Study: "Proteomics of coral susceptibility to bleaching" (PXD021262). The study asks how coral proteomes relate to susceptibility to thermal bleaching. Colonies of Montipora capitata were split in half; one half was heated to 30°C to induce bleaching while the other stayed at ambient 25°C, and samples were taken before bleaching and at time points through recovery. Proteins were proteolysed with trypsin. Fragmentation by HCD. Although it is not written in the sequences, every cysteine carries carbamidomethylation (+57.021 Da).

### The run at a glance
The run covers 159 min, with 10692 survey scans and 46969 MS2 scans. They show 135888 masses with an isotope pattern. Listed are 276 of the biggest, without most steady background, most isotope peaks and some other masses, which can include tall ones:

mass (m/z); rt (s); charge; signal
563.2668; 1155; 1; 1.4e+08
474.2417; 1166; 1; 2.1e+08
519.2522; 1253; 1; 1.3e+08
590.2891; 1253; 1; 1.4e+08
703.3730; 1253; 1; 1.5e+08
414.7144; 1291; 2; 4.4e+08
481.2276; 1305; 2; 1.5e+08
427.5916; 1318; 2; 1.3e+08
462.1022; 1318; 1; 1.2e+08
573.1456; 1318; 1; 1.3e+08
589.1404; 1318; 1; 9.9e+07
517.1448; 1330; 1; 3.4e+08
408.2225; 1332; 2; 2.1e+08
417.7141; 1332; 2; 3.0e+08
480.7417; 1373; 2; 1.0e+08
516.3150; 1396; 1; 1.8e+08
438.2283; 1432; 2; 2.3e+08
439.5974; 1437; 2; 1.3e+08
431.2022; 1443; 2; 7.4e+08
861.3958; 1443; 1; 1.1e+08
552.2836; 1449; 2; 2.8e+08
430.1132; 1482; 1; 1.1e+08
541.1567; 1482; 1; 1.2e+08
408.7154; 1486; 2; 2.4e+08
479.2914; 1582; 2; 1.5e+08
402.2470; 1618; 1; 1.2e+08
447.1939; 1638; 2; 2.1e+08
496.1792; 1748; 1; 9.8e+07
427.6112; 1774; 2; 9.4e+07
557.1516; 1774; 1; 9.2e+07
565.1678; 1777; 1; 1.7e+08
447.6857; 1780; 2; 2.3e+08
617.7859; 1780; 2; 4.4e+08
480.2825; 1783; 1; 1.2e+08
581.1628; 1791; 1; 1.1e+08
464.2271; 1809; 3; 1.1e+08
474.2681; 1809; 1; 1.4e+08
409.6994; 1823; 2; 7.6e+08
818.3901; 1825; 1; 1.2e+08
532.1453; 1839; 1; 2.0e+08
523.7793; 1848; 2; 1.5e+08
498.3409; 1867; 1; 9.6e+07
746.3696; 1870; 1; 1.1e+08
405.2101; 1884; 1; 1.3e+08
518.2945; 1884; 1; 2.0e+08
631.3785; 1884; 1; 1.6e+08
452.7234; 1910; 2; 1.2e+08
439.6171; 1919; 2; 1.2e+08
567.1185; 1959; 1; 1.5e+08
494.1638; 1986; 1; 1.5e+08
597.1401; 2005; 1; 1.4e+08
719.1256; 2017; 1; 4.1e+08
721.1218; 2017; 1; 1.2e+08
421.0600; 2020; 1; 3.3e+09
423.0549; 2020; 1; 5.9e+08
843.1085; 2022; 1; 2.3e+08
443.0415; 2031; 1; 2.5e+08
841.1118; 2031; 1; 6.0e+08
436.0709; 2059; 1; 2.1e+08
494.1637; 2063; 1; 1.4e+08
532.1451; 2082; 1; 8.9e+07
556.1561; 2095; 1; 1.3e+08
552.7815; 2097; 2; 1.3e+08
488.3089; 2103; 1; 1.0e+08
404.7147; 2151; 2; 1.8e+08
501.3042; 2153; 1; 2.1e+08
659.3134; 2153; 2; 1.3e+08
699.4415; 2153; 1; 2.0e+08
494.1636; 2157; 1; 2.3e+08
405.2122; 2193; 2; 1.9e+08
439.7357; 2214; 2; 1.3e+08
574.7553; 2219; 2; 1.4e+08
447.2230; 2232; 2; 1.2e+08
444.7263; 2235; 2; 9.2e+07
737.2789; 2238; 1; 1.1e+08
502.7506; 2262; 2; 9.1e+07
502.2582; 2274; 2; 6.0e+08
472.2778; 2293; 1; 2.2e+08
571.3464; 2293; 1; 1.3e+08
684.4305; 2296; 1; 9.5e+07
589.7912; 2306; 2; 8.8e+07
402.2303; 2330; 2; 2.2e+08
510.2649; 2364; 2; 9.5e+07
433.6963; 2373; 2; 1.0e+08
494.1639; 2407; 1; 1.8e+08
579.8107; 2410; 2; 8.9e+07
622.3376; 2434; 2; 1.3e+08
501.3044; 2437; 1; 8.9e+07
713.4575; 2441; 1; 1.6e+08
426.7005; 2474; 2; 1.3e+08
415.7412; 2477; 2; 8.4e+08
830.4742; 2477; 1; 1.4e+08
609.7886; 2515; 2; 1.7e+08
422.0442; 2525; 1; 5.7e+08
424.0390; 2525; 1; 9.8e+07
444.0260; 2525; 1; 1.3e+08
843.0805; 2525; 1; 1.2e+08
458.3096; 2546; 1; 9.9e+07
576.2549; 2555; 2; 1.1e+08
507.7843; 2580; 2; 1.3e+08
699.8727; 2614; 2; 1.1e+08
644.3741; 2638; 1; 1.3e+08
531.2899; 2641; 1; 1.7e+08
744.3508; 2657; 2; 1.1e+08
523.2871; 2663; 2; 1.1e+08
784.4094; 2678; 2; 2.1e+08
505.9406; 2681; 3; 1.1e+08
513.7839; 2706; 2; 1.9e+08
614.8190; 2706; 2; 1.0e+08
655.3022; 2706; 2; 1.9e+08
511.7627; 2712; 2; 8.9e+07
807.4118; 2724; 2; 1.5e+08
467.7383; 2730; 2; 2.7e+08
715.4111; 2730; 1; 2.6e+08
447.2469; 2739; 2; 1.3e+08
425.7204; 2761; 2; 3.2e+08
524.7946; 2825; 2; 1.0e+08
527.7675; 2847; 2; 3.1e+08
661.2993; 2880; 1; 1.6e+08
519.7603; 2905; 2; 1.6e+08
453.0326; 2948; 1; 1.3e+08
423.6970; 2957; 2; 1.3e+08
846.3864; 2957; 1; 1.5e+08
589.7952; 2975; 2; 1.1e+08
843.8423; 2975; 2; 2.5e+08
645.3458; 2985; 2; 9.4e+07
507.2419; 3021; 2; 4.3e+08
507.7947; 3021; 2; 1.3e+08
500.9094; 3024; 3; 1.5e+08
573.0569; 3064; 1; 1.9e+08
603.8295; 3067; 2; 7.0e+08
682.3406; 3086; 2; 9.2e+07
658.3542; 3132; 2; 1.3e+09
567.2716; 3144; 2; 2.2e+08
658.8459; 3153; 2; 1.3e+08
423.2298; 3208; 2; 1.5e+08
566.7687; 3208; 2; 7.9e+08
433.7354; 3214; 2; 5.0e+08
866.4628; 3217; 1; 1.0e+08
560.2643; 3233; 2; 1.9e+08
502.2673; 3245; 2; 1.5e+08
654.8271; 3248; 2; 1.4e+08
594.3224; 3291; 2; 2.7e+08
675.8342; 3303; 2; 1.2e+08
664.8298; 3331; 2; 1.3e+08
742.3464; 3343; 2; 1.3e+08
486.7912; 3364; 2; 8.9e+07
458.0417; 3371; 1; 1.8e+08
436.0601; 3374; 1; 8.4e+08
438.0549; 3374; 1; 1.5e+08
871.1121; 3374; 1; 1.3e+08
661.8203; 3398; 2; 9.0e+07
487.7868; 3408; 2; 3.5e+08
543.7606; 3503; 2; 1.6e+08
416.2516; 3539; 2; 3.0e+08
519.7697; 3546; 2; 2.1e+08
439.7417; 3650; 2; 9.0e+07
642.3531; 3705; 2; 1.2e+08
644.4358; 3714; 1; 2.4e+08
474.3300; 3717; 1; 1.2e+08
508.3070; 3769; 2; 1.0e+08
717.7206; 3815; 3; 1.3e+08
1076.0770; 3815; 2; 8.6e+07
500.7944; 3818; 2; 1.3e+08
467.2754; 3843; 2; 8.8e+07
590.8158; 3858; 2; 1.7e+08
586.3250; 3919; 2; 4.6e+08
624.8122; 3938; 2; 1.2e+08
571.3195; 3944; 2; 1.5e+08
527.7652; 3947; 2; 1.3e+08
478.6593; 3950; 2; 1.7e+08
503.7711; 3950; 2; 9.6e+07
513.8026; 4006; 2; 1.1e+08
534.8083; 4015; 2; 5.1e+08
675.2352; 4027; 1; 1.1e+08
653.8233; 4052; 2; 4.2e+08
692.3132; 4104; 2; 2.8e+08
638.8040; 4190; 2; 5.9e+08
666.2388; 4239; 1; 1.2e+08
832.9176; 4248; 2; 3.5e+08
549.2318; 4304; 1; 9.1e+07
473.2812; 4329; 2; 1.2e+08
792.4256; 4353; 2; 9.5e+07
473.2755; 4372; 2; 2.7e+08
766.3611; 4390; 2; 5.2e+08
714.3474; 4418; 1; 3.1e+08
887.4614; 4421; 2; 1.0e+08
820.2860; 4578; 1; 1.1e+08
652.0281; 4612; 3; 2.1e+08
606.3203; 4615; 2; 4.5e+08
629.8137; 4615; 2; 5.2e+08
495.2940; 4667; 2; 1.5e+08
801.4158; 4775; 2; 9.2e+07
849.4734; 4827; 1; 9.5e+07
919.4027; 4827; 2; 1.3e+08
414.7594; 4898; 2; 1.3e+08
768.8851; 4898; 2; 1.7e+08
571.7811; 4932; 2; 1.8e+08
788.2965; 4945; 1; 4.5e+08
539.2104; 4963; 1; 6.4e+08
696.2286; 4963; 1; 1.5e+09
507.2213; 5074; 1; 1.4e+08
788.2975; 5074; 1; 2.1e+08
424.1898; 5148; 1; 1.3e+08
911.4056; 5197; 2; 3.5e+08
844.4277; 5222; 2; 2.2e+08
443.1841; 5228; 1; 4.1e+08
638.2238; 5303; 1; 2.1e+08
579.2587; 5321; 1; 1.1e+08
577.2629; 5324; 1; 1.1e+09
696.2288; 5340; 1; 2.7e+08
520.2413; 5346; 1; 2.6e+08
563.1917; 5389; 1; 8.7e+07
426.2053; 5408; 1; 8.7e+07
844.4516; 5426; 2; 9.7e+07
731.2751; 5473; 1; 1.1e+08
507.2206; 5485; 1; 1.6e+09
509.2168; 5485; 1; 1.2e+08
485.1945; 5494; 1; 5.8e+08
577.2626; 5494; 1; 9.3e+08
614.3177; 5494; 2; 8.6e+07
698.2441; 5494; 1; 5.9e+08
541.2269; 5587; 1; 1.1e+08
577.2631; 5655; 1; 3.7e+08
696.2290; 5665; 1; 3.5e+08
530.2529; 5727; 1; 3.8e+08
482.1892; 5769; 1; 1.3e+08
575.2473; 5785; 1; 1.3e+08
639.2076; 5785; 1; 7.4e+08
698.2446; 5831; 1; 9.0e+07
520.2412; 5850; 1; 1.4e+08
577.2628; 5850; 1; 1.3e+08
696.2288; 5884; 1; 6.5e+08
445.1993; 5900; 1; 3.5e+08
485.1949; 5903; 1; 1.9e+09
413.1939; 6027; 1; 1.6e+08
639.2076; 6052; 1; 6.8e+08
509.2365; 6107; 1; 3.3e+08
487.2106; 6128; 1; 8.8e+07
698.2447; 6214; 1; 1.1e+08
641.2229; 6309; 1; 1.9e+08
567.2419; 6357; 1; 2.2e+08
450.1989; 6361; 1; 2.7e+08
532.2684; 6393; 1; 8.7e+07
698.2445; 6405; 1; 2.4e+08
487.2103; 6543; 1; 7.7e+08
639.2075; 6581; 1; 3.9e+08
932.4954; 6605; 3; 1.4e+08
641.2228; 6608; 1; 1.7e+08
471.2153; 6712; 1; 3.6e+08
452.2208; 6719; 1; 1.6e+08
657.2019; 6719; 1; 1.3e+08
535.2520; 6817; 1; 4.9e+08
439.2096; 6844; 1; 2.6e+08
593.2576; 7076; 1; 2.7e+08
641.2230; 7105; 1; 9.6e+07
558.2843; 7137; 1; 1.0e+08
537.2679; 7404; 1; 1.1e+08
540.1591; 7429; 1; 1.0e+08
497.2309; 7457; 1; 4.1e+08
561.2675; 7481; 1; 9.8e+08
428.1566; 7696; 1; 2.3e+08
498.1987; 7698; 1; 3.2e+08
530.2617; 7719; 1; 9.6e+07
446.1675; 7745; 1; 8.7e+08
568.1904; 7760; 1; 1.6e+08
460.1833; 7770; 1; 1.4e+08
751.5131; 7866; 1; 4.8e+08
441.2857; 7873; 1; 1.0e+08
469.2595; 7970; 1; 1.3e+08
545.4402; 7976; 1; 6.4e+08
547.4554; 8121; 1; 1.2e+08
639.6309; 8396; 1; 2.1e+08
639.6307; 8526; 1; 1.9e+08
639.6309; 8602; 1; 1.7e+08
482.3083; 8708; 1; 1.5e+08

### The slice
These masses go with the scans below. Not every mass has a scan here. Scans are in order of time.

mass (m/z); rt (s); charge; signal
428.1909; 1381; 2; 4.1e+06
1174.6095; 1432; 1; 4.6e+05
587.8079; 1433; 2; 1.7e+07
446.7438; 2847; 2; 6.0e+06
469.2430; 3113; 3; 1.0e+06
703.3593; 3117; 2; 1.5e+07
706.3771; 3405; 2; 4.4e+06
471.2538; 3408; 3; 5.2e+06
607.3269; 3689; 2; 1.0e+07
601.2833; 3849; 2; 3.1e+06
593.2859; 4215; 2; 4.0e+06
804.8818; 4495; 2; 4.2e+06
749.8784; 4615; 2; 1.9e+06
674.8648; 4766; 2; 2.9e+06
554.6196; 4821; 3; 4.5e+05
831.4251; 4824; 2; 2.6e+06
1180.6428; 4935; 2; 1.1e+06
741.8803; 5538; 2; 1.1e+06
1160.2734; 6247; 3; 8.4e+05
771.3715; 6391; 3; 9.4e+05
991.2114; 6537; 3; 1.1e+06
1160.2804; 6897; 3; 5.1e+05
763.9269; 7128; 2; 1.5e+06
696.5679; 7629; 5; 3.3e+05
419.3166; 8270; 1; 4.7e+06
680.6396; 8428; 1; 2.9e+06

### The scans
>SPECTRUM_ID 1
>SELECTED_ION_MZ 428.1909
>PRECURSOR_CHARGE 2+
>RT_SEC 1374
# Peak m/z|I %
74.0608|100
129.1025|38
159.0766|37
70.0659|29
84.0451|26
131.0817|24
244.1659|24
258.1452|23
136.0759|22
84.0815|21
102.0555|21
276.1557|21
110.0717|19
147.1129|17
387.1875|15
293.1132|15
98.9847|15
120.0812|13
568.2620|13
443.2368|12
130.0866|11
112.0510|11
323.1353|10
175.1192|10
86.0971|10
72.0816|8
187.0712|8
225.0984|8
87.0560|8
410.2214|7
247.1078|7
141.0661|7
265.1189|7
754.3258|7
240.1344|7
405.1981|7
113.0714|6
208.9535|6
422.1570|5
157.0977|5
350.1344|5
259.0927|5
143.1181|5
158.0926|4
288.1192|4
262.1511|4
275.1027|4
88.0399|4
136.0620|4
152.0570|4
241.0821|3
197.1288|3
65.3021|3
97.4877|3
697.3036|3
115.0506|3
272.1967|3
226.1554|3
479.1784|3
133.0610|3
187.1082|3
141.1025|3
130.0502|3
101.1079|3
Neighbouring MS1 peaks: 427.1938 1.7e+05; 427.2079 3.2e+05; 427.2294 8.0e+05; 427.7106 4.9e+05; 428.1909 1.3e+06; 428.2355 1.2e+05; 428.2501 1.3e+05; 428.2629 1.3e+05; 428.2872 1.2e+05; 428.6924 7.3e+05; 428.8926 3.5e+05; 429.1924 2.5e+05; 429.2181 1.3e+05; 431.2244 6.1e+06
What each peak is: y1 at 147.1129, y2 at 276.1557, y3 at 405.1981, y4 at 568.2620, y5 at 697.3036, y6 at 754.3258, b2 at 159.0766, b3 at 288.1192, y1-H2O at 129.1025, y1-NH3 at 130.0866, y2-H2O at 258.1452, y3-H2O at 387.1875, b2-H2O at 141.0661, a1 at 74.0608, a2 at 131.0817, internal GE at 187.0712, internal EE-H2O at 241.0821, internal EE at 259.0927, internal EY-CO at 265.1189, internal EY-H2O at 275.1027, internal EY at 293.1132, internal GEY at 350.1344, internal EYE at 422.1570, internal GEYE at 479.1784, imm E-H2O at 84.0451, imm K-NH3 at 84.0815, imm K at 101.1079, imm E at 102.0555, imm Y at 136.0759
Top candidate: TGEYEEK
Probability: 0.99

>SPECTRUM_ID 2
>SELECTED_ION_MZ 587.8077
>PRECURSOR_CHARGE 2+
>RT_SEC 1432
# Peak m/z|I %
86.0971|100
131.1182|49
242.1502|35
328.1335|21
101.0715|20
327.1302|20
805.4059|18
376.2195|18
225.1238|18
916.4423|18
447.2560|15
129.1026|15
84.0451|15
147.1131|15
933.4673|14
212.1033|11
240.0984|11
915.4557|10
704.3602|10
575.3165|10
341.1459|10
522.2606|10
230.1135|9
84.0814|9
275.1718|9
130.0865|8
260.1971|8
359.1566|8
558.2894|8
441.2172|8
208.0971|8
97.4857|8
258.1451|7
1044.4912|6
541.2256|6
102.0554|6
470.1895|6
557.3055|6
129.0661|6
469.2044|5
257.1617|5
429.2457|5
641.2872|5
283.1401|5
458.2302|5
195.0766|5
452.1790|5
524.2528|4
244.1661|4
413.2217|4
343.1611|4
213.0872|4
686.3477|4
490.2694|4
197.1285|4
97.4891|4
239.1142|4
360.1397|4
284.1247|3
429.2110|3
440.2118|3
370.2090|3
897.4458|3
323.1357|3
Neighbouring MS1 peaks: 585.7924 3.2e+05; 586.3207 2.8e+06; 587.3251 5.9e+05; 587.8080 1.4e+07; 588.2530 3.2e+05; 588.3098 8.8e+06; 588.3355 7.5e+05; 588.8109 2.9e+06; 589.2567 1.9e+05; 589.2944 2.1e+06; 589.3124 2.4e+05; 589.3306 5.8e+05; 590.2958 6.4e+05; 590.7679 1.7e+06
What each peak is: y1 at 147.1131, y2 at 275.1718, y3 at 376.2195, y4 at 447.2560, y5 at 575.3165, y6 at 704.3602, y7 at 805.4059, y8 at 933.4673, b2 at 242.1502, b3 at 370.2090, y1-H2O at 129.1026, y1-NH3 at 130.0865, y2-H2O at 257.1617, y2-NH3 at 258.1451, y4-H2O at 429.2457, y5-H2O at 557.3055, y5-NH3 at 558.2894, y6-H2O at 686.3477, y8-H2O at 915.4557, y8-NH3 at 916.4423, y8-H2O²⁺ at 458.2302, y9-NH3 at 1044.4912, y9-H2O²⁺ at 522.2606, b2-NH3 at 225.1238, internal QT-H2O at 212.1033, internal QT at 230.1135, internal QTE-H2O at 341.1459, internal QTE at 359.1566, internal QATQ at 429.2110, imm E-H2O at 84.0451, imm K-NH3 at 84.0814, imm L/I at 86.0971, imm Q at 101.0715, imm E at 102.0554
Top candidate: LQQTEQATQK
Probability: 0.99

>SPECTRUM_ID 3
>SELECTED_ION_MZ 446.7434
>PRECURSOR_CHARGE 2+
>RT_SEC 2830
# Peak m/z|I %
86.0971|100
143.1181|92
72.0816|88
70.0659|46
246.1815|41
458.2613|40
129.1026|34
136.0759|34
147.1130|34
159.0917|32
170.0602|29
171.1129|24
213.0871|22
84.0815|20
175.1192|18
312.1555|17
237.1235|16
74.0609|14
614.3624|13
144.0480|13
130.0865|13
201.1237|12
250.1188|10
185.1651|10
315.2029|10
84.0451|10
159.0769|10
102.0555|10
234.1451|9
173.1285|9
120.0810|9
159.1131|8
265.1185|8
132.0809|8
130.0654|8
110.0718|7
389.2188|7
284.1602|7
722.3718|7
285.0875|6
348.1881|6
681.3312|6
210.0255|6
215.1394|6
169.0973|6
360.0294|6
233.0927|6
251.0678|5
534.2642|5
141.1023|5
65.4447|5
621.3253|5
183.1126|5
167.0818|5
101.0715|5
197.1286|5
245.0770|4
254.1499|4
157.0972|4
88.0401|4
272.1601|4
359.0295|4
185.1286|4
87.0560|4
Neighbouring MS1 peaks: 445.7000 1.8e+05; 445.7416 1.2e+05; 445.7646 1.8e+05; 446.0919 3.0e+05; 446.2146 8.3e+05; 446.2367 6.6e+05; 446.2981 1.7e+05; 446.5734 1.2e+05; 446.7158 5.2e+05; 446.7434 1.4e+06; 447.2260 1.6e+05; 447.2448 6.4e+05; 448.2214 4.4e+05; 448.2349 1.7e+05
What each peak is: y1 at 147.1130, y2 at 246.1815, y4 at 458.2613, y5 at 621.3253, y6 at 722.3718, b2 at 171.1129, b3 at 272.1601, y1-H2O at 129.1026, y1-NH3 at 130.0865, b3-H2O at 254.1499, a2 at 143.1181, internal VT-CO at 173.1285, internal VT-H2O at 183.1126, internal VT at 201.1237, internal PD at 213.0871, internal TY-CO at 237.1235, internal TY at 265.1185, internal PDV at 312.1555, imm P at 70.0659, imm V at 72.0816, imm T at 74.0609, imm K-NH3 at 84.0815, imm D at 88.0401, imm Y at 136.0759
Top candidate: AVTYPDVK
Probability: 0.75
Other candidates: other (confidence 0.25)

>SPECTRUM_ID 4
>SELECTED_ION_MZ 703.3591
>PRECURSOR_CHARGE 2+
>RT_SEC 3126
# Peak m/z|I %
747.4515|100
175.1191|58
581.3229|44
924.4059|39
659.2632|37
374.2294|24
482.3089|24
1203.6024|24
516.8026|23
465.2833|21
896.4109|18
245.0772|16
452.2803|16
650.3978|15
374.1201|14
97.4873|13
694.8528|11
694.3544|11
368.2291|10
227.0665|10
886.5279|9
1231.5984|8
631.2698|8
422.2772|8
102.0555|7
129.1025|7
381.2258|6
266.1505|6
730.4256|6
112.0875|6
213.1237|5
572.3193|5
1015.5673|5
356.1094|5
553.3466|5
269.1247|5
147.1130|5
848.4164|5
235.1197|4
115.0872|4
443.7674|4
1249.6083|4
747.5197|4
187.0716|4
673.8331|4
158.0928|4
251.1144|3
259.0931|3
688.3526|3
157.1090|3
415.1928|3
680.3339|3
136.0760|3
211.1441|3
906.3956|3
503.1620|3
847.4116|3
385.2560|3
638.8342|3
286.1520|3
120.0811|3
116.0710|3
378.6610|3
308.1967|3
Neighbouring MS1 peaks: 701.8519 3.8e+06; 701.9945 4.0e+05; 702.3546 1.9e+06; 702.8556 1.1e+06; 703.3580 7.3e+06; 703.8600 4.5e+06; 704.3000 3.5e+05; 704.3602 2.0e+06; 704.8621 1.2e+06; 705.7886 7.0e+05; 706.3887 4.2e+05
What each peak is: y1 at 175.1191, y3 at 385.2560, y4 at 482.3089, y5 at 553.3466, y6 at 650.3978, y7 at 747.4515, y7²⁺ at 374.2294, y8²⁺ at 452.2803, y9²⁺ at 516.8026, y10²⁺ at 581.3229, y11²⁺ at 638.8342, b2 at 245.0772, b3 at 374.1201, b4 at 503.1620, b5 at 659.2632, b6²⁺ at 378.6610, b8 at 924.4059, b11 at 1231.5984, y1-H2O at 157.1090, y1-NH3 at 158.0928, y3-NH3 at 368.2291, y4-NH3 at 465.2833, y7-NH3 at 730.4256, y8-NH3 at 886.5279, y8-NH3²⁺ at 443.7674, y9-NH3 at 1015.5673, y10-H2O²⁺ at 572.3193, b2-H2O at 227.0665, b3-H2O at 356.1094, b8-H2O at 906.3956, a1 at 102.0555, a5 at 631.2698, a8 at 896.4109, a11 at 1203.6024, precursor-H2O²⁺ at 694.3544, internal PI at 211.1441, internal EE at 259.0931, internal PPA at 266.1505, internal ER at 286.1520, internal PPI at 308.1967, internal EER at 415.1928, imm R-NH3 at 112.0875, precursor-H2O²⁺ iso1 at 694.8528
Top candidate: [Acetyl]-SDEERPPAPPIR
Probability: 0.99

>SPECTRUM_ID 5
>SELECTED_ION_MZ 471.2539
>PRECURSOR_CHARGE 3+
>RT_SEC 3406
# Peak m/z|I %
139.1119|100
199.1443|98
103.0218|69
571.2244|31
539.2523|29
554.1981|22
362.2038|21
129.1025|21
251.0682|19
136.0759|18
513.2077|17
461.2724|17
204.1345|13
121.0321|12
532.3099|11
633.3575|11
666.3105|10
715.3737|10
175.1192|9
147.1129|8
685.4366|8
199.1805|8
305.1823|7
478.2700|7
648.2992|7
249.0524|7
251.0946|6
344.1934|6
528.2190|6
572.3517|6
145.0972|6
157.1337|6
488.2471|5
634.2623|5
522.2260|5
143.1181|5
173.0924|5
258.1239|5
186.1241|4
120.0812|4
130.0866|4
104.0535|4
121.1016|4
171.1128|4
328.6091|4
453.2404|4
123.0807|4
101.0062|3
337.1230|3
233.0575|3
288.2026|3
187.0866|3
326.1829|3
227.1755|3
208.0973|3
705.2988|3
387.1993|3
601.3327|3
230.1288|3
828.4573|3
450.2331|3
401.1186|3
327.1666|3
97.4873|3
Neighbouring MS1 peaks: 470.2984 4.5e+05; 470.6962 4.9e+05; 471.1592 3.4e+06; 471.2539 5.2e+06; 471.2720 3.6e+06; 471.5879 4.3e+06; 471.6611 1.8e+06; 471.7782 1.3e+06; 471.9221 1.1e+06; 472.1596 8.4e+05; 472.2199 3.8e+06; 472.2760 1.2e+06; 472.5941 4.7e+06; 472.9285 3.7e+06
What each peak is: y1 at 147.1129, y2 at 204.1345, y3 at 305.1823, y4 at 362.2038, y5 at 461.2724, y6 at 532.3099, y7 at 633.3575, b3²⁺ at 173.0924, b6 at 666.3105, y1-H2O at 129.1025, y1-NH3 at 130.0866, y2-H2O at 186.1241, y4-H2O at 344.1934, b3-H2O at 327.1666, b6-H2O at 648.2992, imm Y at 136.0759
Top candidate: TDKGTYLTAVGTGK
Probability: 0.99

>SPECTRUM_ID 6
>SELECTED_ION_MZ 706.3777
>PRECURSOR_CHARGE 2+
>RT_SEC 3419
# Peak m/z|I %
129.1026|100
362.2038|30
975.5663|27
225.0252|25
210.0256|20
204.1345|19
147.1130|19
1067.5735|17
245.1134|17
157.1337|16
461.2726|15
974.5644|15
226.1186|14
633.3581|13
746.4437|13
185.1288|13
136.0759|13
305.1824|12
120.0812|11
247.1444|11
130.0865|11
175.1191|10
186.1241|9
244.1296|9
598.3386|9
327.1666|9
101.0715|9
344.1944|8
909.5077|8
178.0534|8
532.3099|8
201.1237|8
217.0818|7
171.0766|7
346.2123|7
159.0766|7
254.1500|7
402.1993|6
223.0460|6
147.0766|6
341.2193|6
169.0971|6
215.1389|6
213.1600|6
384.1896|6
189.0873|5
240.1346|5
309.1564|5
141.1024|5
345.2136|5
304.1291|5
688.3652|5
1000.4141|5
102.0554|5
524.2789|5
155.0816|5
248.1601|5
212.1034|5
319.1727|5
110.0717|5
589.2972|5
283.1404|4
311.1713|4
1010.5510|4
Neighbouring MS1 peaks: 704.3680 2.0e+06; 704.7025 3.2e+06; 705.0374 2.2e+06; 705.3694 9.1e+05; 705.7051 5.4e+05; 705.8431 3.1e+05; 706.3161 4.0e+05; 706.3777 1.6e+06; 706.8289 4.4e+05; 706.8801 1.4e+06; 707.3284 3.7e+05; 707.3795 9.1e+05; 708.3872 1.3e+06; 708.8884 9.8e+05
The same neutral mass as scan 5, at another charge and at about the same time. Recurring here: scan 5's y1, y2, y3, y4, y5, y6 and y7.
What each peak is: y1 at 147.1130, y2 at 204.1345, y3 at 305.1824, y4 at 362.2038, y5 at 461.2726, y6 at 532.3099, y7 at 633.3581, y8 at 746.4437, y9 at 909.5077, y10 at 1010.5510, y11 at 1067.5735, y12²⁺ at 598.3386, b2 at 217.0818, b4 at 402.1993, y1-H2O at 129.1026, y1-NH3 at 130.0865, y2-H2O at 186.1241, y4-H2O at 344.1944, b3-H2O at 327.1666, b4-H2O at 384.1896, a2 at 189.0873, imm Y at 136.0759
Top candidate: TDKGTYLTAVGTGK
Probability: 0.99

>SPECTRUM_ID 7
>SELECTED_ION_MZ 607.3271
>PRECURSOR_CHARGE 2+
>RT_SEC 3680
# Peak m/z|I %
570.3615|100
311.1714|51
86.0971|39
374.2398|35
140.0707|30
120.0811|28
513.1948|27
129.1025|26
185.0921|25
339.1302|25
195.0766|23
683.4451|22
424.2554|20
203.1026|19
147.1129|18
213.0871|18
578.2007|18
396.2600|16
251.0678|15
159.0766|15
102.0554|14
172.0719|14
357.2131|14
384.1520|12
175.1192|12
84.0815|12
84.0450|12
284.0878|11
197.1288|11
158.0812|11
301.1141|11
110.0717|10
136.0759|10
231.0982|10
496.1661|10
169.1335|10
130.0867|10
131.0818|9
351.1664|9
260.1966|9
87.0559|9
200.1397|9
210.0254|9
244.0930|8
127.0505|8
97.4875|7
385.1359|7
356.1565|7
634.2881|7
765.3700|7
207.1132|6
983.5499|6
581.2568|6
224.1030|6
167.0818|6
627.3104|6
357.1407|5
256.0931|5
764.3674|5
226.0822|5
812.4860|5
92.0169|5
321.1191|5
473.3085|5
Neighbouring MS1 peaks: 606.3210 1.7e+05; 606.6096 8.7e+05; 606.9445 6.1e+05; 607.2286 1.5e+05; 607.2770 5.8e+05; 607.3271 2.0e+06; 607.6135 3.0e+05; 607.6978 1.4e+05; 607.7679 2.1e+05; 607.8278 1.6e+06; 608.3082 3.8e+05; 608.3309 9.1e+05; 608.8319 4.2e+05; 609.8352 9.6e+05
What each peak is: y1 at 147.1129, y2 at 260.1966, y3 at 374.2398, y4 at 473.3085, y5 at 570.3615, y6 at 683.4451, y7 at 812.4860, y9 at 983.5499, b2 at 231.0982, y1-H2O at 129.1025, y1-NH3 at 130.0867, y3-NH3 at 357.2131, b2-H2O at 213.0871, b4-H2O at 384.1520, b4-NH3 at 385.1359, b5-H2O at 513.1948, a1 at 102.0554, a2 at 203.1026, internal GNE at 301.1141, internal PVN at 311.1714, internal LPVN at 424.2554, imm E-H2O at 84.0450, imm K-NH3 at 84.0815, imm L/I at 86.0971, imm N at 87.0559
Top candidate: ETGNELPVNLK
Probability: 0.99

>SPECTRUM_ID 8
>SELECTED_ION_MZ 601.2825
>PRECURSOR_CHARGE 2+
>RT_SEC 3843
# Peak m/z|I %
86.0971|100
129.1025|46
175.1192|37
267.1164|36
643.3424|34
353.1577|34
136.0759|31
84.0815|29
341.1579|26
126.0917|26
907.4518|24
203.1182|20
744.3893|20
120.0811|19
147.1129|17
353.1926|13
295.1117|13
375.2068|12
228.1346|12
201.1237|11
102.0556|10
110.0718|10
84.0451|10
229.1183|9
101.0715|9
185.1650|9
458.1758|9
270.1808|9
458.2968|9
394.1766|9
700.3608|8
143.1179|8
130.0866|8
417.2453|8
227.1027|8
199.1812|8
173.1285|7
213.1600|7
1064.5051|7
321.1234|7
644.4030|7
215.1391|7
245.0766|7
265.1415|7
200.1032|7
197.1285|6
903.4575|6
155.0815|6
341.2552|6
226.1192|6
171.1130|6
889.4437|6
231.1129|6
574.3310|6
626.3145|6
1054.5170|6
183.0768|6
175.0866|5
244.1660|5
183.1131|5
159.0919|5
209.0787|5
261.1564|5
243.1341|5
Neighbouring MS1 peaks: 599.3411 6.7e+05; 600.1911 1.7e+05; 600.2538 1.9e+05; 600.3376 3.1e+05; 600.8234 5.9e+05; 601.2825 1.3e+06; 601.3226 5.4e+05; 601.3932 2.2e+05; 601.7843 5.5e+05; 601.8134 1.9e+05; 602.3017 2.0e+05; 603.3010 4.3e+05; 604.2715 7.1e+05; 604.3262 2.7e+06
What each peak is: y1 at 175.1192, y3 at 417.2453, y5 at 643.3424, y6 at 744.3893, y7 at 907.4518, y8 at 1054.5170, b2 at 295.1117, b3 at 458.1758, y5-NH3 at 626.3145, y7-H2O at 889.4437, b2-CH4SO at 231.1129, b3-CH4SO at 394.1766, a2 at 267.1164, imm E-H2O at 84.0451, imm L/I at 86.0971, imm E at 102.0556, imm F at 120.0811, imm Y at 136.0759
Top candidate: M[Oxidation]FYTPEIER
Probability: 0.99

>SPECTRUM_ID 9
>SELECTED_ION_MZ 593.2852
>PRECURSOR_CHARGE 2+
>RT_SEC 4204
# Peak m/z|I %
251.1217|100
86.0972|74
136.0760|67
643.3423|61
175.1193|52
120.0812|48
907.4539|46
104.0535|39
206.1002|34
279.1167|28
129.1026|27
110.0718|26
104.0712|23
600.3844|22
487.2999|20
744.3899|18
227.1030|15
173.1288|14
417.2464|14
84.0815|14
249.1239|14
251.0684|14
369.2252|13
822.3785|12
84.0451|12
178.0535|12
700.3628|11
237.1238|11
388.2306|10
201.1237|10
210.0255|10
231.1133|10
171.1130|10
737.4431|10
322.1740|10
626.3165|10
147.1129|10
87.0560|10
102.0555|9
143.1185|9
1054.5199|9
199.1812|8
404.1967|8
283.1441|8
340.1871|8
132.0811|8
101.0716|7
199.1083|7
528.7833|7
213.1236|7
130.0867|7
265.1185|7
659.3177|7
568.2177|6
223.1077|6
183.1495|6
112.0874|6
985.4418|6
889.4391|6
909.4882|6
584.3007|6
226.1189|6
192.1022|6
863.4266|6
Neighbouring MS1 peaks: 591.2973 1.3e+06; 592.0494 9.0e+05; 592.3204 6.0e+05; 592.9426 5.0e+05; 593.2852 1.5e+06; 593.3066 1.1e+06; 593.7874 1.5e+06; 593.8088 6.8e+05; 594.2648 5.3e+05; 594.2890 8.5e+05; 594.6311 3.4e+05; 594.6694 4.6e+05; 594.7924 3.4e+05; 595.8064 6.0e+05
Compared with scan 8, this peptide measures about 15.99 Da lighter. Shared peaks include that scan's y1, y3, y5, y6, y7 and y8. Shifted by that mass: scan 8's b2 to 279.1167.
What each peak is: y1 at 175.1193, y3 at 417.2464, y5 at 643.3423, y5²⁺ at 322.1740, y6 at 744.3899, y7 at 907.4539, y8 at 1054.5199, b2 at 279.1167, y5-NH3 at 626.3165, y7-H2O at 889.4391, a2 at 251.1217, internal TP-CO at 171.1130, internal TP at 199.1083, internal PE at 227.1030, internal YT-CO at 237.1238, internal YT at 265.1185, internal PEI at 340.1871, imm E-H2O at 84.0451, imm L/I at 86.0972, imm E at 102.0555, imm M at 104.0535, imm R-NH3 at 112.0874, imm F at 120.0812, imm Y at 136.0760
Top candidate: MFYTPEIER
Probability: 0.99

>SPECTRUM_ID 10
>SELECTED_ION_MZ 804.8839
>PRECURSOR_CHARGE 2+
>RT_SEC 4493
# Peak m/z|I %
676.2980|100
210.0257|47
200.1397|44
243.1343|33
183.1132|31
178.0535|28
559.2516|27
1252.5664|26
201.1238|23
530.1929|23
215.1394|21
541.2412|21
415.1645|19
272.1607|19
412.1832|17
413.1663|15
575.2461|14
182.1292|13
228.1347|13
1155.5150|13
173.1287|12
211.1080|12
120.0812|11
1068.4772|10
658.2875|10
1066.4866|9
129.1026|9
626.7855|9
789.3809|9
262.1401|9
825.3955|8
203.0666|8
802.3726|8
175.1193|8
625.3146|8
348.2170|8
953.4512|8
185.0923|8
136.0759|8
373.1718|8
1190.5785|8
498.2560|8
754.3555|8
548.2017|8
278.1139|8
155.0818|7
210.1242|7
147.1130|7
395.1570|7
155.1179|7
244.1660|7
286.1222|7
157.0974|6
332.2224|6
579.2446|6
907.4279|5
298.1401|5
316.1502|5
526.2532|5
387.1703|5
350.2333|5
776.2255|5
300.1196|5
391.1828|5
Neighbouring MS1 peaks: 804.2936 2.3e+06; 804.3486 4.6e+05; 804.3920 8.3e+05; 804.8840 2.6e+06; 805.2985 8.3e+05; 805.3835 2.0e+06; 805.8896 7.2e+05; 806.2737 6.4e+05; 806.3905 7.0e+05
What each peak is: y1 at 147.1130, y2 at 262.1401, y3 at 391.1828, y5 at 579.2446, y6 at 676.2980, y7 at 789.3809, y9 at 1066.4866, b2 at 228.1347, y1-H2O at 129.1026, y3-H2O at 373.1718, y6-H2O at 658.2875, b2-H2O at 210.1242, b2-NH3 at 211.1080, b3-NH3 at 298.1401, b4-H2O at 412.1832, b4-NH3 at 413.1663, b5-NH3 at 526.2532, b7-H2O at 802.3726, a2 at 200.1397, internal PGM at 286.1222, internal SDI at 316.1502, internal PGME at 415.1645, internal PGMED at 530.1929, imm Y at 136.0759
Top candidate: QVSDIYNIPGMEDK
Probability: 0.99

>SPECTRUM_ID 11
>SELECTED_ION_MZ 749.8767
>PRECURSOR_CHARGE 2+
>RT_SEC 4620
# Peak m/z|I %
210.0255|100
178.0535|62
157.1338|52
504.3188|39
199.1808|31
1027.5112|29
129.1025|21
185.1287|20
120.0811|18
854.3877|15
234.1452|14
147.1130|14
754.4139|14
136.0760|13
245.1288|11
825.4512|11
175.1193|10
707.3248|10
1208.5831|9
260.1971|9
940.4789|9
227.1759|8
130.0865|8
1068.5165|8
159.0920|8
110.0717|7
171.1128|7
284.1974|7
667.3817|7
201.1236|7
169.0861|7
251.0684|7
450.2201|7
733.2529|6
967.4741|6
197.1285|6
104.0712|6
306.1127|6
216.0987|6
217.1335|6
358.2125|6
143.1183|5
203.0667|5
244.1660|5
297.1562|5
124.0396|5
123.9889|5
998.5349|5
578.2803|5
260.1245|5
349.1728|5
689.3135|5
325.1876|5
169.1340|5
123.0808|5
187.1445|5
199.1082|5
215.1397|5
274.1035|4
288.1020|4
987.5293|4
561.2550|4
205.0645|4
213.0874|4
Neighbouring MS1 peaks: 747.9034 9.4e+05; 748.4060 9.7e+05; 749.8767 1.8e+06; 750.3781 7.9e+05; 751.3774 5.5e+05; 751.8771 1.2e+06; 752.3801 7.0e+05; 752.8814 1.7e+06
What each peak is: y1 at 147.1130, y2 at 234.1452, y3 at 349.1728, y4 at 450.2201, y5 at 578.2803, y6 at 707.3248, y7 at 854.3877, y8 at 967.4741, y9 at 1068.5165, b2 at 227.1759, b3 at 284.1974, y1-H2O at 129.1025, y1-NH3 at 130.0865, y5-NH3 at 561.2550, y6-H2O at 689.3135, y11-CH4SO at 1208.5831, a2 at 199.1808, internal GM[Oxidation]T-H2O at 288.1020, internal GM[Oxidation]T at 306.1127, imm F at 120.0811
Top candidate: LLGM[Oxidation]TLFEQTDSK
Probability: 0.99

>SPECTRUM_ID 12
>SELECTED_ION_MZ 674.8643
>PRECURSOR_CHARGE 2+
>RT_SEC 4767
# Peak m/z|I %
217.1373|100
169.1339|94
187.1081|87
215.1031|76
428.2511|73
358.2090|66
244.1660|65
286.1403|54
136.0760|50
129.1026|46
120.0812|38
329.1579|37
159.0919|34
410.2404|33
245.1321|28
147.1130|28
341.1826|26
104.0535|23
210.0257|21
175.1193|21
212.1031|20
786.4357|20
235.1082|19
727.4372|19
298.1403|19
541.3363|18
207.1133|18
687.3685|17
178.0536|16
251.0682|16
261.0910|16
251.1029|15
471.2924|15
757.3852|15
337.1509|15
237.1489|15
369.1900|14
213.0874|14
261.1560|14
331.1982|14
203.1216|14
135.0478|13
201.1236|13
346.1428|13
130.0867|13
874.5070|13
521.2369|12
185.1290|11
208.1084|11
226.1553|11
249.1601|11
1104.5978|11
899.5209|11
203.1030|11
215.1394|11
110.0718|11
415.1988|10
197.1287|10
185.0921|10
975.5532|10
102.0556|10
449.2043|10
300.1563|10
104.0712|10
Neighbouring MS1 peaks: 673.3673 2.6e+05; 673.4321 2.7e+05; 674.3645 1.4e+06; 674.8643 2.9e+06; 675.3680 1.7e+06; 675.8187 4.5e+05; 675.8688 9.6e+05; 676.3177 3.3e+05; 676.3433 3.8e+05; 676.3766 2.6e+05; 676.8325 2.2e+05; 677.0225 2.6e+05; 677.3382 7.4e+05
What each peak is: y1 at 147.1130, y2 at 244.1660, y3 at 331.1982, y4 at 428.2511, y5 at 541.3363, y7 at 727.4372, y8 at 874.5070, y9 at 975.5532, y10 at 1104.5978, b2 at 245.1321, y1-H2O at 129.1026, y1-NH3 at 130.0867, y2-H2O at 226.1553, y4-H2O at 410.2404, a2 at 217.1373, imm E at 102.0556, imm M at 104.0535, imm F at 120.0812
Top candidate: IMETFSVIPSPK
Probability: 0.99

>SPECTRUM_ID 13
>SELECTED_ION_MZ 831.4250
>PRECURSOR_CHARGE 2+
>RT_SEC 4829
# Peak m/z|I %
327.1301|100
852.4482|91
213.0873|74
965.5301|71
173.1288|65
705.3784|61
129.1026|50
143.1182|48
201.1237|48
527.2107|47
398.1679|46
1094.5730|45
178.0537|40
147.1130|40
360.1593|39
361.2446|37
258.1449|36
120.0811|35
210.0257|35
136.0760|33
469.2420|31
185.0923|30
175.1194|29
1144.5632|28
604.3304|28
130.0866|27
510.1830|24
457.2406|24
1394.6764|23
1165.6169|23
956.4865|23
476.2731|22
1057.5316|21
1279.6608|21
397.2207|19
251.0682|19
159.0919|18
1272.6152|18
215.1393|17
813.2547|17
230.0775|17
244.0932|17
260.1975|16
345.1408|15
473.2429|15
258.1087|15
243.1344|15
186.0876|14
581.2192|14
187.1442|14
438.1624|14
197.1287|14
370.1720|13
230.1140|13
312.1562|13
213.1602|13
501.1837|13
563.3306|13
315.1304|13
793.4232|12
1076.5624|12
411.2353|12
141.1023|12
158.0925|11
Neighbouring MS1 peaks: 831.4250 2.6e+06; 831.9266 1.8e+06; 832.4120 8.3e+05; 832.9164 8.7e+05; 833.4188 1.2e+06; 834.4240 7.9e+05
What each peak is: y1 at 147.1130, y2 at 260.1975, y3 at 361.2446, y4 at 476.2731, y5 at 604.3304, y6 at 705.3784, y7 at 852.4482, y8 at 965.5301, y9 at 1094.5730, y10 at 1165.6169, y11 at 1279.6608, y12 at 1394.6764, y1-H2O at 129.1026, y1-NH3 at 130.0866, y9-H2O at 1076.5624, a2 at 143.1182, internal NAE at 315.1304, internal PDN at 327.1301, internal TQD at 345.1408, internal PDNA at 398.1679, internal PDNAE at 527.2107, imm F at 120.0811
Top candidate: GIPDNAEIFTQDTLK
Probability: 0.99

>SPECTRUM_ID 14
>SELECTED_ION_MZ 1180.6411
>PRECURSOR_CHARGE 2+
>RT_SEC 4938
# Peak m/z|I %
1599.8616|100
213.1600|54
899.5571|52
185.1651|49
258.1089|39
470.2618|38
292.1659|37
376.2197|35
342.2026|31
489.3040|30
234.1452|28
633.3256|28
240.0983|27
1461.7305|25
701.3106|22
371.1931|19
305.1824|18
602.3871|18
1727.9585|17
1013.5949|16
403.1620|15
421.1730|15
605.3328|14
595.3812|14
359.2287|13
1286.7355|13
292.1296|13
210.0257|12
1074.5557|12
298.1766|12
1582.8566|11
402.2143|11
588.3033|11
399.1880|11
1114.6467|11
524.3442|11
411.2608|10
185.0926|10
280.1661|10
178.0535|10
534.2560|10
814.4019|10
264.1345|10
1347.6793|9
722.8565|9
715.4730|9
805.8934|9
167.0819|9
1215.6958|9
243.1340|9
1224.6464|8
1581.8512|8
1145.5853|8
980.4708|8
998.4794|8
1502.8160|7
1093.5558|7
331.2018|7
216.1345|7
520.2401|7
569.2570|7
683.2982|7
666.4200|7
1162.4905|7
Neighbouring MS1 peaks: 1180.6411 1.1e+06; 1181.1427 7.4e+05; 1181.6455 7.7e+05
What each peak is: y2 at 234.1452, y3 at 305.1824, y4 at 376.2197, y5 at 489.3040, y6 at 602.3871, y7 at 715.4730, y9 at 899.5571, y10 at 1013.5949, y11 at 1114.6467, y12 at 1215.6958, y13 at 1286.7355, y15 at 1502.8160, y16 at 1599.8616, y17 at 1727.9585, b2 at 213.1600, b3 at 342.2026, b4 at 470.2618, b5 at 633.3256, b9 at 1074.5557, b10 at 1145.5853, b12 at 1347.6793, b13 at 1461.7305, y2-H2O at 216.1345, y16-H2O at 1581.8512, b13-NH3²⁺ at 722.8565, b15-H2O²⁺ at 814.4019, a2 at 185.1651, a5 at 605.3328, internal PS-H2O at 167.0819, internal PS at 185.0926, internal EQ-H2O at 240.0983, internal IE at 243.1340, internal EQ at 258.1089, internal QY-CO at 264.1345, internal PSL-H2O at 280.1661, internal QY at 292.1296, internal YK at 292.1659, internal PSL at 298.1766, internal IEQ at 371.1931, internal EQY-H2O at 403.1620, internal PSLL at 411.2608, internal EQY at 421.1730, internal PSLLL at 524.3442, internal IEQY at 534.2560, internal PSLLLA at 595.3812, y16-H2O iso1 at 1582.8566
Top candidate: VIEQYKPTDATTNPSLLLAASK
Probability: 0.99

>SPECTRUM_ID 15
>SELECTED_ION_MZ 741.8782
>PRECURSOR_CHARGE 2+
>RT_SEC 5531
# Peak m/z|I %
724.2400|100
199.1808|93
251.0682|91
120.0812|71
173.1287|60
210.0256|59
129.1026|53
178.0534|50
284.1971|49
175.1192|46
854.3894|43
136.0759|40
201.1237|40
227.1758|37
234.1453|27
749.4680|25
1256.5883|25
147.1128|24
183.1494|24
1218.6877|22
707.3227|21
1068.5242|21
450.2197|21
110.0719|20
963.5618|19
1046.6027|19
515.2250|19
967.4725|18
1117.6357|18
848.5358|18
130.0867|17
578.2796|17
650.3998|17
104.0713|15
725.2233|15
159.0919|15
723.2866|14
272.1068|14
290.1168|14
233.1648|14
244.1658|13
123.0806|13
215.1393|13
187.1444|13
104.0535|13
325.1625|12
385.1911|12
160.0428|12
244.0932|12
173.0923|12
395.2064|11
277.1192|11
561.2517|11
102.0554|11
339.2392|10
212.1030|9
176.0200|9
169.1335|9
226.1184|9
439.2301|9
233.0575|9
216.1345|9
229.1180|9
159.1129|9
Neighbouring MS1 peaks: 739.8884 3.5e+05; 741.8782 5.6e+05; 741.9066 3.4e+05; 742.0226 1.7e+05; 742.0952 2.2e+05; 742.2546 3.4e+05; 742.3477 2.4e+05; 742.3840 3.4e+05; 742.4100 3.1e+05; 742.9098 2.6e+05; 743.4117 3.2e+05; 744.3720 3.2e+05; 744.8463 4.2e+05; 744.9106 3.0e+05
Compared with scan 11, the neutral mass is about 16.00 Da lighter. Shared peaks include that scan's y1, y2, y4, y5, y6, y7, y8 and y9.
What each peak is: y1 at 147.1128, y2 at 234.1453, y4 at 450.2197, y5 at 578.2796, y6 at 707.3227, y7 at 854.3894, y8 at 967.4725, y9 at 1068.5242, y11 at 1256.5883, b2 at 227.1758, b3 at 284.1971, y1-H2O at 129.1026, y1-NH3 at 130.0867, y2-H2O at 216.1345, y5-NH3 at 561.2517, a2 at 199.1808, internal GMT-H2O at 272.1068, internal GMT at 290.1168, imm E at 102.0554, imm M at 104.0535, imm F at 120.0812
Top candidate: LLGMTLFEQTDSK
Probability: 0.99
Probably co-isolated: TVTAM[Oxidation]DVVYALKR (2+), giving y1 at 175.1192, b2 at 201.1237, y5 at 650.3998, y6 at 749.4680, y7 at 848.5358, y8 at 963.5618

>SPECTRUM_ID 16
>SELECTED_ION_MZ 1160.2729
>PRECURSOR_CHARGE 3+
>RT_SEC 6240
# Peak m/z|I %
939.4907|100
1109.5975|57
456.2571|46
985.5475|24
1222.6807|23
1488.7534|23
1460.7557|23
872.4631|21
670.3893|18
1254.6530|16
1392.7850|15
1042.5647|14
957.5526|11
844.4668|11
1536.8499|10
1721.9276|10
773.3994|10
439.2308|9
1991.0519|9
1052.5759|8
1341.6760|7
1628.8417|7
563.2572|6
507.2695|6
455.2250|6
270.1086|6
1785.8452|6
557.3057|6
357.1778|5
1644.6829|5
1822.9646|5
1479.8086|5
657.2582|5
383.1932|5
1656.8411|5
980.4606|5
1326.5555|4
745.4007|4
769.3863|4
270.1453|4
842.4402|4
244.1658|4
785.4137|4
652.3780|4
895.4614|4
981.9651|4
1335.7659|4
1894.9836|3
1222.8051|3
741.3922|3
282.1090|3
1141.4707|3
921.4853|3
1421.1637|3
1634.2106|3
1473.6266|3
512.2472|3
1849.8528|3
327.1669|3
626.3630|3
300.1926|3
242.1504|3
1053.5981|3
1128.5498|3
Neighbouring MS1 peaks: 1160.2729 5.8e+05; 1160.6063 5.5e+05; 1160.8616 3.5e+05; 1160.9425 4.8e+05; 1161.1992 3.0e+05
What each peak is: y4 at 456.2571, y5 at 557.3057, y6 at 670.3893, y7 at 785.4137, y8 at 842.4402, y9 at 939.4907, y10 at 1052.5759, y11 at 1109.5975, y12 at 1222.6807, y13 at 1335.7659, y14 at 1392.7850, y15 at 1479.8086, y16 at 1536.8499, y18 at 1721.9276, y19 at 1822.9646, y21 at 1991.0519, b4 at 563.2572, b6 at 773.3994, b7 at 872.4631, b8 at 985.5475, b9 at 1042.5647, b11 at 1254.6530, b12 at 1341.6760, b13 at 1488.7534, b15 at 1656.8411, y4-NH3 at 439.2308, y6-H2O at 652.3780, y9-H2O at 921.4853, a6 at 745.4007, a7 at 844.4668, a8 at 957.5526, a13 at 1460.7557, a15 at 1628.8417, internal GPD at 270.1086, internal PAT at 270.1453, internal PATG at 327.1669, internal LGPD at 383.1932, internal PATGQ at 455.2250, internal PATGQG at 512.2472
Top candidate: YNRD[Methyl]PLVLGPDSFPATGQGSGLLGLPGDLTPPSR
Probability: 0.70
Other candidates: YNR[Methyl]DPLVLGPDSFPATGQGSGLLGLPGDLTPPSR (confidence 0.20)
The site of the modification is ambiguous.

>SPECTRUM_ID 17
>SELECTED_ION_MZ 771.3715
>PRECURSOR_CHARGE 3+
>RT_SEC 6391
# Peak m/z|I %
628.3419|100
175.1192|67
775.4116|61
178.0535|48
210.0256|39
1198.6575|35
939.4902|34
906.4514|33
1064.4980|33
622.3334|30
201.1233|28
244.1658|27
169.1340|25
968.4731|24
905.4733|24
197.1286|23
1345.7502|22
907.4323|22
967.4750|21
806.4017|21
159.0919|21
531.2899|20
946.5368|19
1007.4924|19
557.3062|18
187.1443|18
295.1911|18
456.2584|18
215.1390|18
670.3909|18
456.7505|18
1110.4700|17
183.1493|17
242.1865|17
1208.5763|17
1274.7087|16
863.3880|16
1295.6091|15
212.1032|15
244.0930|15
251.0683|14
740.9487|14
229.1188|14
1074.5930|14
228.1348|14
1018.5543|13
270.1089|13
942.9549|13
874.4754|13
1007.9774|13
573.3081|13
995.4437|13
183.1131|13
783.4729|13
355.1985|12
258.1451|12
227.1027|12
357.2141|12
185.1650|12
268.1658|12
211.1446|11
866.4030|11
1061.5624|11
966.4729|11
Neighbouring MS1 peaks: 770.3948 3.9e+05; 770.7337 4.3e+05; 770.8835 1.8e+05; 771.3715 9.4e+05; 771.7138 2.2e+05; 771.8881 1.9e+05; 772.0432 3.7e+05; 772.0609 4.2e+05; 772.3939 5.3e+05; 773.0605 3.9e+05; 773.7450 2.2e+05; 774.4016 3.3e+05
What each peak is: y1 at 175.1192, y5 at 622.3334, y7 at 866.4030, y8 at 995.4437, y9 at 1110.4700, y15²⁺ at 907.4323, y16²⁺ at 942.9549, y18²⁺ at 1064.4980, b8 at 863.3880
Top candidate: AINEALNDLLIDEEDYNGLR, carrying a sodium ion in place of a proton (+21.982 Da) at an undetermined site
Probability: 0.90

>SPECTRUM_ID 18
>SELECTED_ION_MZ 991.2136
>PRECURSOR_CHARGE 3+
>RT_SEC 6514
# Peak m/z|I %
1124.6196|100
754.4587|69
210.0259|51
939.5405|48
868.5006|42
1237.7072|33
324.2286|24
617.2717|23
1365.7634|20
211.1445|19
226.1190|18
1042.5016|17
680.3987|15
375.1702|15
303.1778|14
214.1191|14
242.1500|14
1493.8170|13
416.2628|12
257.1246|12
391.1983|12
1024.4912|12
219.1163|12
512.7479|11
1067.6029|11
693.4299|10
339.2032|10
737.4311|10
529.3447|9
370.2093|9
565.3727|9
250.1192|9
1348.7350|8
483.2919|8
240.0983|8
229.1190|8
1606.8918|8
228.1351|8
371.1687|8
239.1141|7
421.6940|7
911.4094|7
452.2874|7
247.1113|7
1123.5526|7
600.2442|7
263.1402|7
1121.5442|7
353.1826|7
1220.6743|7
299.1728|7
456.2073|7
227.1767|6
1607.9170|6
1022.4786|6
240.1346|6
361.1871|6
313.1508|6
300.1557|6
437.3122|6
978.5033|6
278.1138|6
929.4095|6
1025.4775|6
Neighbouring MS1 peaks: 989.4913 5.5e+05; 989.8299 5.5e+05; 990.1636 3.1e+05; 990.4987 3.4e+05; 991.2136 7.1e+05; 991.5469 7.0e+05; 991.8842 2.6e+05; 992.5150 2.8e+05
What each peak is: y2 at 303.1778, y3 at 416.2628, y4 at 529.3447, y6 at 754.4587, y7 at 868.5006, y8 at 939.5405, y9 at 1067.6029, y10 at 1124.6196, y11 at 1237.7072, y12 at 1365.7634, y13 at 1493.8170, b2 at 247.1113, b3 at 375.1702, b5 at 617.2717, b8 at 929.4095, b9 at 1042.5016, y6-NH3 at 737.4311, y11-NH3 at 1220.6743, y12-NH3 at 1348.7350, b5-NH3 at 600.2442, b8-H2O at 911.4094, b9-CH4SO at 978.5033, b9-H2O at 1024.4912, b9-NH3 at 1025.4775, b10-H2O at 1121.5442, a2 at 219.1163, internal LP at 211.1445, internal PQ at 226.1190, internal LL at 227.1767, internal VQ at 228.1351, internal LQ at 242.1500, internal QQ at 257.1246, internal QLG at 299.1728, internal PQS at 313.1508, internal LPL at 324.2286, internal PQL at 339.2032, internal LQQ at 370.2093, internal QQN at 371.1687, internal LPLL at 437.3122, internal PQLL at 452.2874, internal LLQQ at 483.2919, internal PLLLQ at 565.3727, internal PLLLQQ at 693.4299
Top candidate: M[Oxidation]VQQNPQSLPLLLQQLGQANPQLLQR
Probability: 0.99

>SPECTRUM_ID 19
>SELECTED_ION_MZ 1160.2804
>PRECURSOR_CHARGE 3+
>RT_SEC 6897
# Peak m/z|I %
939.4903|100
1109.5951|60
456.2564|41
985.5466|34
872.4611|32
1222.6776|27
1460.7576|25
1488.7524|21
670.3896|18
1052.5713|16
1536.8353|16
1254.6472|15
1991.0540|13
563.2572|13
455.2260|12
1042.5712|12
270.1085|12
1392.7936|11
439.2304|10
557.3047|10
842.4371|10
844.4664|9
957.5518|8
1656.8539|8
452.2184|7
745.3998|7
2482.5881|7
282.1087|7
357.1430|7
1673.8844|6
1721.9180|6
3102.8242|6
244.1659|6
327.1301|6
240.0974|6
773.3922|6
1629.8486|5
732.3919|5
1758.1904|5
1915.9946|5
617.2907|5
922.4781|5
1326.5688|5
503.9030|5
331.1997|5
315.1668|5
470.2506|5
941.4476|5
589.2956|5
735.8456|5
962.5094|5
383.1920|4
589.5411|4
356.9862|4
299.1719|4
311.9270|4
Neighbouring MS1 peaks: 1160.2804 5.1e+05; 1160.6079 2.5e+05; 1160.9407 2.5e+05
What each peak is: y4 at 456.2564, y5 at 557.3047, y6 at 670.3896, y8 at 842.4371, y9 at 939.4903, y9²⁺ at 470.2506, y10 at 1052.5713, y11 at 1109.5951, y12 at 1222.6776, y14 at 1392.7936, y16 at 1536.8353, y18 at 1721.9180, y21 at 1991.0540, b4 at 563.2572, b6 at 773.3922, b7 at 872.4611, b8 at 985.5466, b9 at 1042.5712, b11 at 1254.6472, b13 at 1488.7524, y4-NH3 at 439.2304, a6 at 745.3998, a7 at 844.4664, a8 at 957.5518, a13 at 1460.7576, internal GPD at 270.1085, internal GSGL at 315.1668, internal GPDS at 357.1430, internal LGPD at 383.1920, internal PATGQ at 455.2260
Top candidate: YNRD[Methyl]PLVLGPDSFPATGQGSGLLGLPGDLTPPSR
Probability: 0.70
Other candidates: YNR[Methyl]DPLVLGPDSFPATGQGSGLLGLPGDLTPPSR (confidence 0.20)
The site of the modification is ambiguous.

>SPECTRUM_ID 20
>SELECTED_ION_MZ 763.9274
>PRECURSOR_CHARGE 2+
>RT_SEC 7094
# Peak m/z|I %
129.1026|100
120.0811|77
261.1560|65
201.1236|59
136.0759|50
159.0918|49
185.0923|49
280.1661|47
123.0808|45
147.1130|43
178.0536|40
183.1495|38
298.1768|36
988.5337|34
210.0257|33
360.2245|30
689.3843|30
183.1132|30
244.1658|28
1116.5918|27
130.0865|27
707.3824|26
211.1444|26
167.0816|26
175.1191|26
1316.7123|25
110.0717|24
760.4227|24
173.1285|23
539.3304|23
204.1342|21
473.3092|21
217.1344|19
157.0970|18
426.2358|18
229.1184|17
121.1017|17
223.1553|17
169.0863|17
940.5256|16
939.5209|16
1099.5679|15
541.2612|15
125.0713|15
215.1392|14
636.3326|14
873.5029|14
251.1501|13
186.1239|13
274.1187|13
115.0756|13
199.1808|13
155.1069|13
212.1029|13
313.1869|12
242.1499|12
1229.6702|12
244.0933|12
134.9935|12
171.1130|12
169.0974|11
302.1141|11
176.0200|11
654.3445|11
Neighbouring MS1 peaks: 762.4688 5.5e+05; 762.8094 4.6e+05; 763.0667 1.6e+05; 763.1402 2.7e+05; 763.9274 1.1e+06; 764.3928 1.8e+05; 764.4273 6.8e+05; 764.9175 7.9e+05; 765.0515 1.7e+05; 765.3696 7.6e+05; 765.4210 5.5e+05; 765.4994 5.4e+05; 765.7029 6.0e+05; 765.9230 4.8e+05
What each peak is: no assignments
Top candidate: unknown

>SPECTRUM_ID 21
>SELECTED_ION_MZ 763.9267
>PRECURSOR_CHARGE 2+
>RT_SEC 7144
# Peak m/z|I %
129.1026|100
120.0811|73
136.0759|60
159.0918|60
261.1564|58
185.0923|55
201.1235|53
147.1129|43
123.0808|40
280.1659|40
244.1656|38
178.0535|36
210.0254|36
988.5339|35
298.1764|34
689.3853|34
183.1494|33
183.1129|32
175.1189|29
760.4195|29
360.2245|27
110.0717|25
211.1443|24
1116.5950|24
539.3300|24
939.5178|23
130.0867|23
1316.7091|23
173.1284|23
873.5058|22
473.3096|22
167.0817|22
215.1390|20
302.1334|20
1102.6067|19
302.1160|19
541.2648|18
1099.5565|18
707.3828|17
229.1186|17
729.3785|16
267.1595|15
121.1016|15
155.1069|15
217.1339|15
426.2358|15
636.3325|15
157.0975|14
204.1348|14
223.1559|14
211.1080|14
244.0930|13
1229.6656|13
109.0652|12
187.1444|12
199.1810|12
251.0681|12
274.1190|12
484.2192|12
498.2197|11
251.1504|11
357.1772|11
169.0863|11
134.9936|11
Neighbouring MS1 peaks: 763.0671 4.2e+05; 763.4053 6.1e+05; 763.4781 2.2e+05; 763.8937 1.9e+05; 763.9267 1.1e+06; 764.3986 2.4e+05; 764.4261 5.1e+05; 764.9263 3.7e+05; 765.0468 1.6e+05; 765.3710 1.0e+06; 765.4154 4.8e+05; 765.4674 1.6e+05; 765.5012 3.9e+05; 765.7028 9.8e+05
What each peak is: no assignments
Top candidate: no reliable match

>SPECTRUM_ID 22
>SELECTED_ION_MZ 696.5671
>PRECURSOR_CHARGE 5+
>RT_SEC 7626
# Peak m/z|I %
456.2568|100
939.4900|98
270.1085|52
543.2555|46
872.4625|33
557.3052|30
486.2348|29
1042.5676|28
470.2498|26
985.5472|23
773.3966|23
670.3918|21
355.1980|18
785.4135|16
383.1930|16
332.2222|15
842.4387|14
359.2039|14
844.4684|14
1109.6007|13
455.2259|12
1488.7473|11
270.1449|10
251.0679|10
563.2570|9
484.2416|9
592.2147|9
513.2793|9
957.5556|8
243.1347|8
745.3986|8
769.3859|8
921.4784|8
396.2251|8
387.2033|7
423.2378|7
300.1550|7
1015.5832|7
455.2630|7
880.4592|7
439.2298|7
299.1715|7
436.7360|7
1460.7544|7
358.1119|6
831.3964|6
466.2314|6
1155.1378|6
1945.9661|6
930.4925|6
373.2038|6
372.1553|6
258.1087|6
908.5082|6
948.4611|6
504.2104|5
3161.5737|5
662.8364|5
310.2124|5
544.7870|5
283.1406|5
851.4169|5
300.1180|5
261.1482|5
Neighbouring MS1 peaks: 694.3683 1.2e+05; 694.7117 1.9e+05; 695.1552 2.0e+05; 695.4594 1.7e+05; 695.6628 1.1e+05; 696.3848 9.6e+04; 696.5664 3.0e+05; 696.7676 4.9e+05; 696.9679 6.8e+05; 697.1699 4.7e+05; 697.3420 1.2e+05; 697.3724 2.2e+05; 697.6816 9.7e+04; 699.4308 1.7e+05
What each peak is: y3 at 359.2039, y4 at 456.2568, y5 at 557.3052, y6 at 670.3918, y7 at 785.4135, y8 at 842.4387, y9 at 939.4900, y9²⁺ at 470.2498, y11 at 1109.6007, b4 at 563.2570, b6 at 773.3966, b6²⁺ at 387.2033, b7 at 872.4625, b7²⁺ at 436.7360, b8 at 985.5472, b9 at 1042.5676, b13 at 1488.7473, y4-NH3 at 439.2298, y9-H2O at 921.4784, b9-NH3²⁺ at 513.2793, b12-NH3²⁺ at 662.8364, a6 at 745.3986, a7 at 844.4684, a8 at 957.5556, a13 at 1460.7544, internal GPD at 270.1085, internal PAT at 270.1449, internal PDS at 300.1180, internal PLV at 310.2124, internal LGPD at 383.1930, internal PATGQ at 455.2259, internal PGDLT at 484.2416
Top candidate: YNRD[Methyl]PLVLGPDSFPATGQGSGLLGLPGDLTPPSR
Probability: 0.30
Other candidates: YNR[Methyl]DPLVLGPDSFPATGQGSGLLGLPGDLTPPSR (confidence 0.10); other (confidence 0.60)
The site of the modification is ambiguous.

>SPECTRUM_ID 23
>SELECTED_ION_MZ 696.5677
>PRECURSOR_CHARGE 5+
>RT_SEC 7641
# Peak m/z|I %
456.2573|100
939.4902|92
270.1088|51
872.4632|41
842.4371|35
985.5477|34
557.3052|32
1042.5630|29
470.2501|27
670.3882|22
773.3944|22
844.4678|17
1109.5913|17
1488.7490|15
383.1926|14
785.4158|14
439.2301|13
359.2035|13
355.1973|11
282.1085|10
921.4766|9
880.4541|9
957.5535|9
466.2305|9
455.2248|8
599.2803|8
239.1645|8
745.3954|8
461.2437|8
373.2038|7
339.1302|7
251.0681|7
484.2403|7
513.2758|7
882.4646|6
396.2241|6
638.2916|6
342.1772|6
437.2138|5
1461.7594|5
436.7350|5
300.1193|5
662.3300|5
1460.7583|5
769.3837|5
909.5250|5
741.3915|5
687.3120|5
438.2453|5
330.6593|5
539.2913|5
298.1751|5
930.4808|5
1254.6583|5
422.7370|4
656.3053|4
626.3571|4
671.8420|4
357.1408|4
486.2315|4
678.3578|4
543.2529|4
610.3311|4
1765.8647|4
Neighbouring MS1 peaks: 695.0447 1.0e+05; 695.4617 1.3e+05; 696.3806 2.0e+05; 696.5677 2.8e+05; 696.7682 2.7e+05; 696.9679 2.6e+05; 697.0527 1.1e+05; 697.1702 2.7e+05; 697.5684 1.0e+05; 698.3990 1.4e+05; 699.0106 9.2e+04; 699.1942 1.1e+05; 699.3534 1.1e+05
What each peak is: no assignments
Top candidate: unknown

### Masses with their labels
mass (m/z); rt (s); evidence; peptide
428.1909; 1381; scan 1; TGEYEEK
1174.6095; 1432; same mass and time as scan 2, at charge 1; LQQTEQATQK
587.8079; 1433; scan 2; LQQTEQATQK
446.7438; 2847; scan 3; AVTYPDVK (uncertain)
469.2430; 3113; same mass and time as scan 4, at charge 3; [Acetyl]-SDEERPPAPPIR
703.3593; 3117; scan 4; [Acetyl]-SDEERPPAPPIR
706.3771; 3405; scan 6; TDKGTYLTAVGTGK
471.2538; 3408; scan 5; TDKGTYLTAVGTGK
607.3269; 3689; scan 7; ETGNELPVNLK
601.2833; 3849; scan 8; M[Oxidation]FYTPEIER
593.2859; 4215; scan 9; MFYTPEIER
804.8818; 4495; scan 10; QVSDIYNIPGMEDK
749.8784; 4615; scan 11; LLGM[Oxidation]TLFEQTDSK
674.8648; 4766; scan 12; IMETFSVIPSPK
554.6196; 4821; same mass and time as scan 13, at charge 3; GIPDNAEIFTQDTLK
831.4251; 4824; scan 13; GIPDNAEIFTQDTLK
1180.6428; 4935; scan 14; VIEQYKPTDATTNPSLLLAASK
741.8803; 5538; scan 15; LLGMTLFEQTDSK
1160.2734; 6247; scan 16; YNRD[Methyl]PLVLGPDSFPATGQGSGLLGLPGDLTPPSR (site uncertain)
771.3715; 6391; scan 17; AINEALNDLLIDEEDYNGLR plus a sodium ion in place of a proton (+21.982 Da), site not determined
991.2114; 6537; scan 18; M[Oxidation]VQQNPQSLPLLLQQLGQANPQLLQR
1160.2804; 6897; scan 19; YNRD[Methyl]PLVLGPDSFPATGQGSGLLGLPGDLTPPSR (site uncertain)
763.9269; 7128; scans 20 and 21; no label
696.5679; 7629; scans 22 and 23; YNRD[Methyl]PLVLGPDSFPATGQGSGLLGLPGDLTPPSR (only a guess)
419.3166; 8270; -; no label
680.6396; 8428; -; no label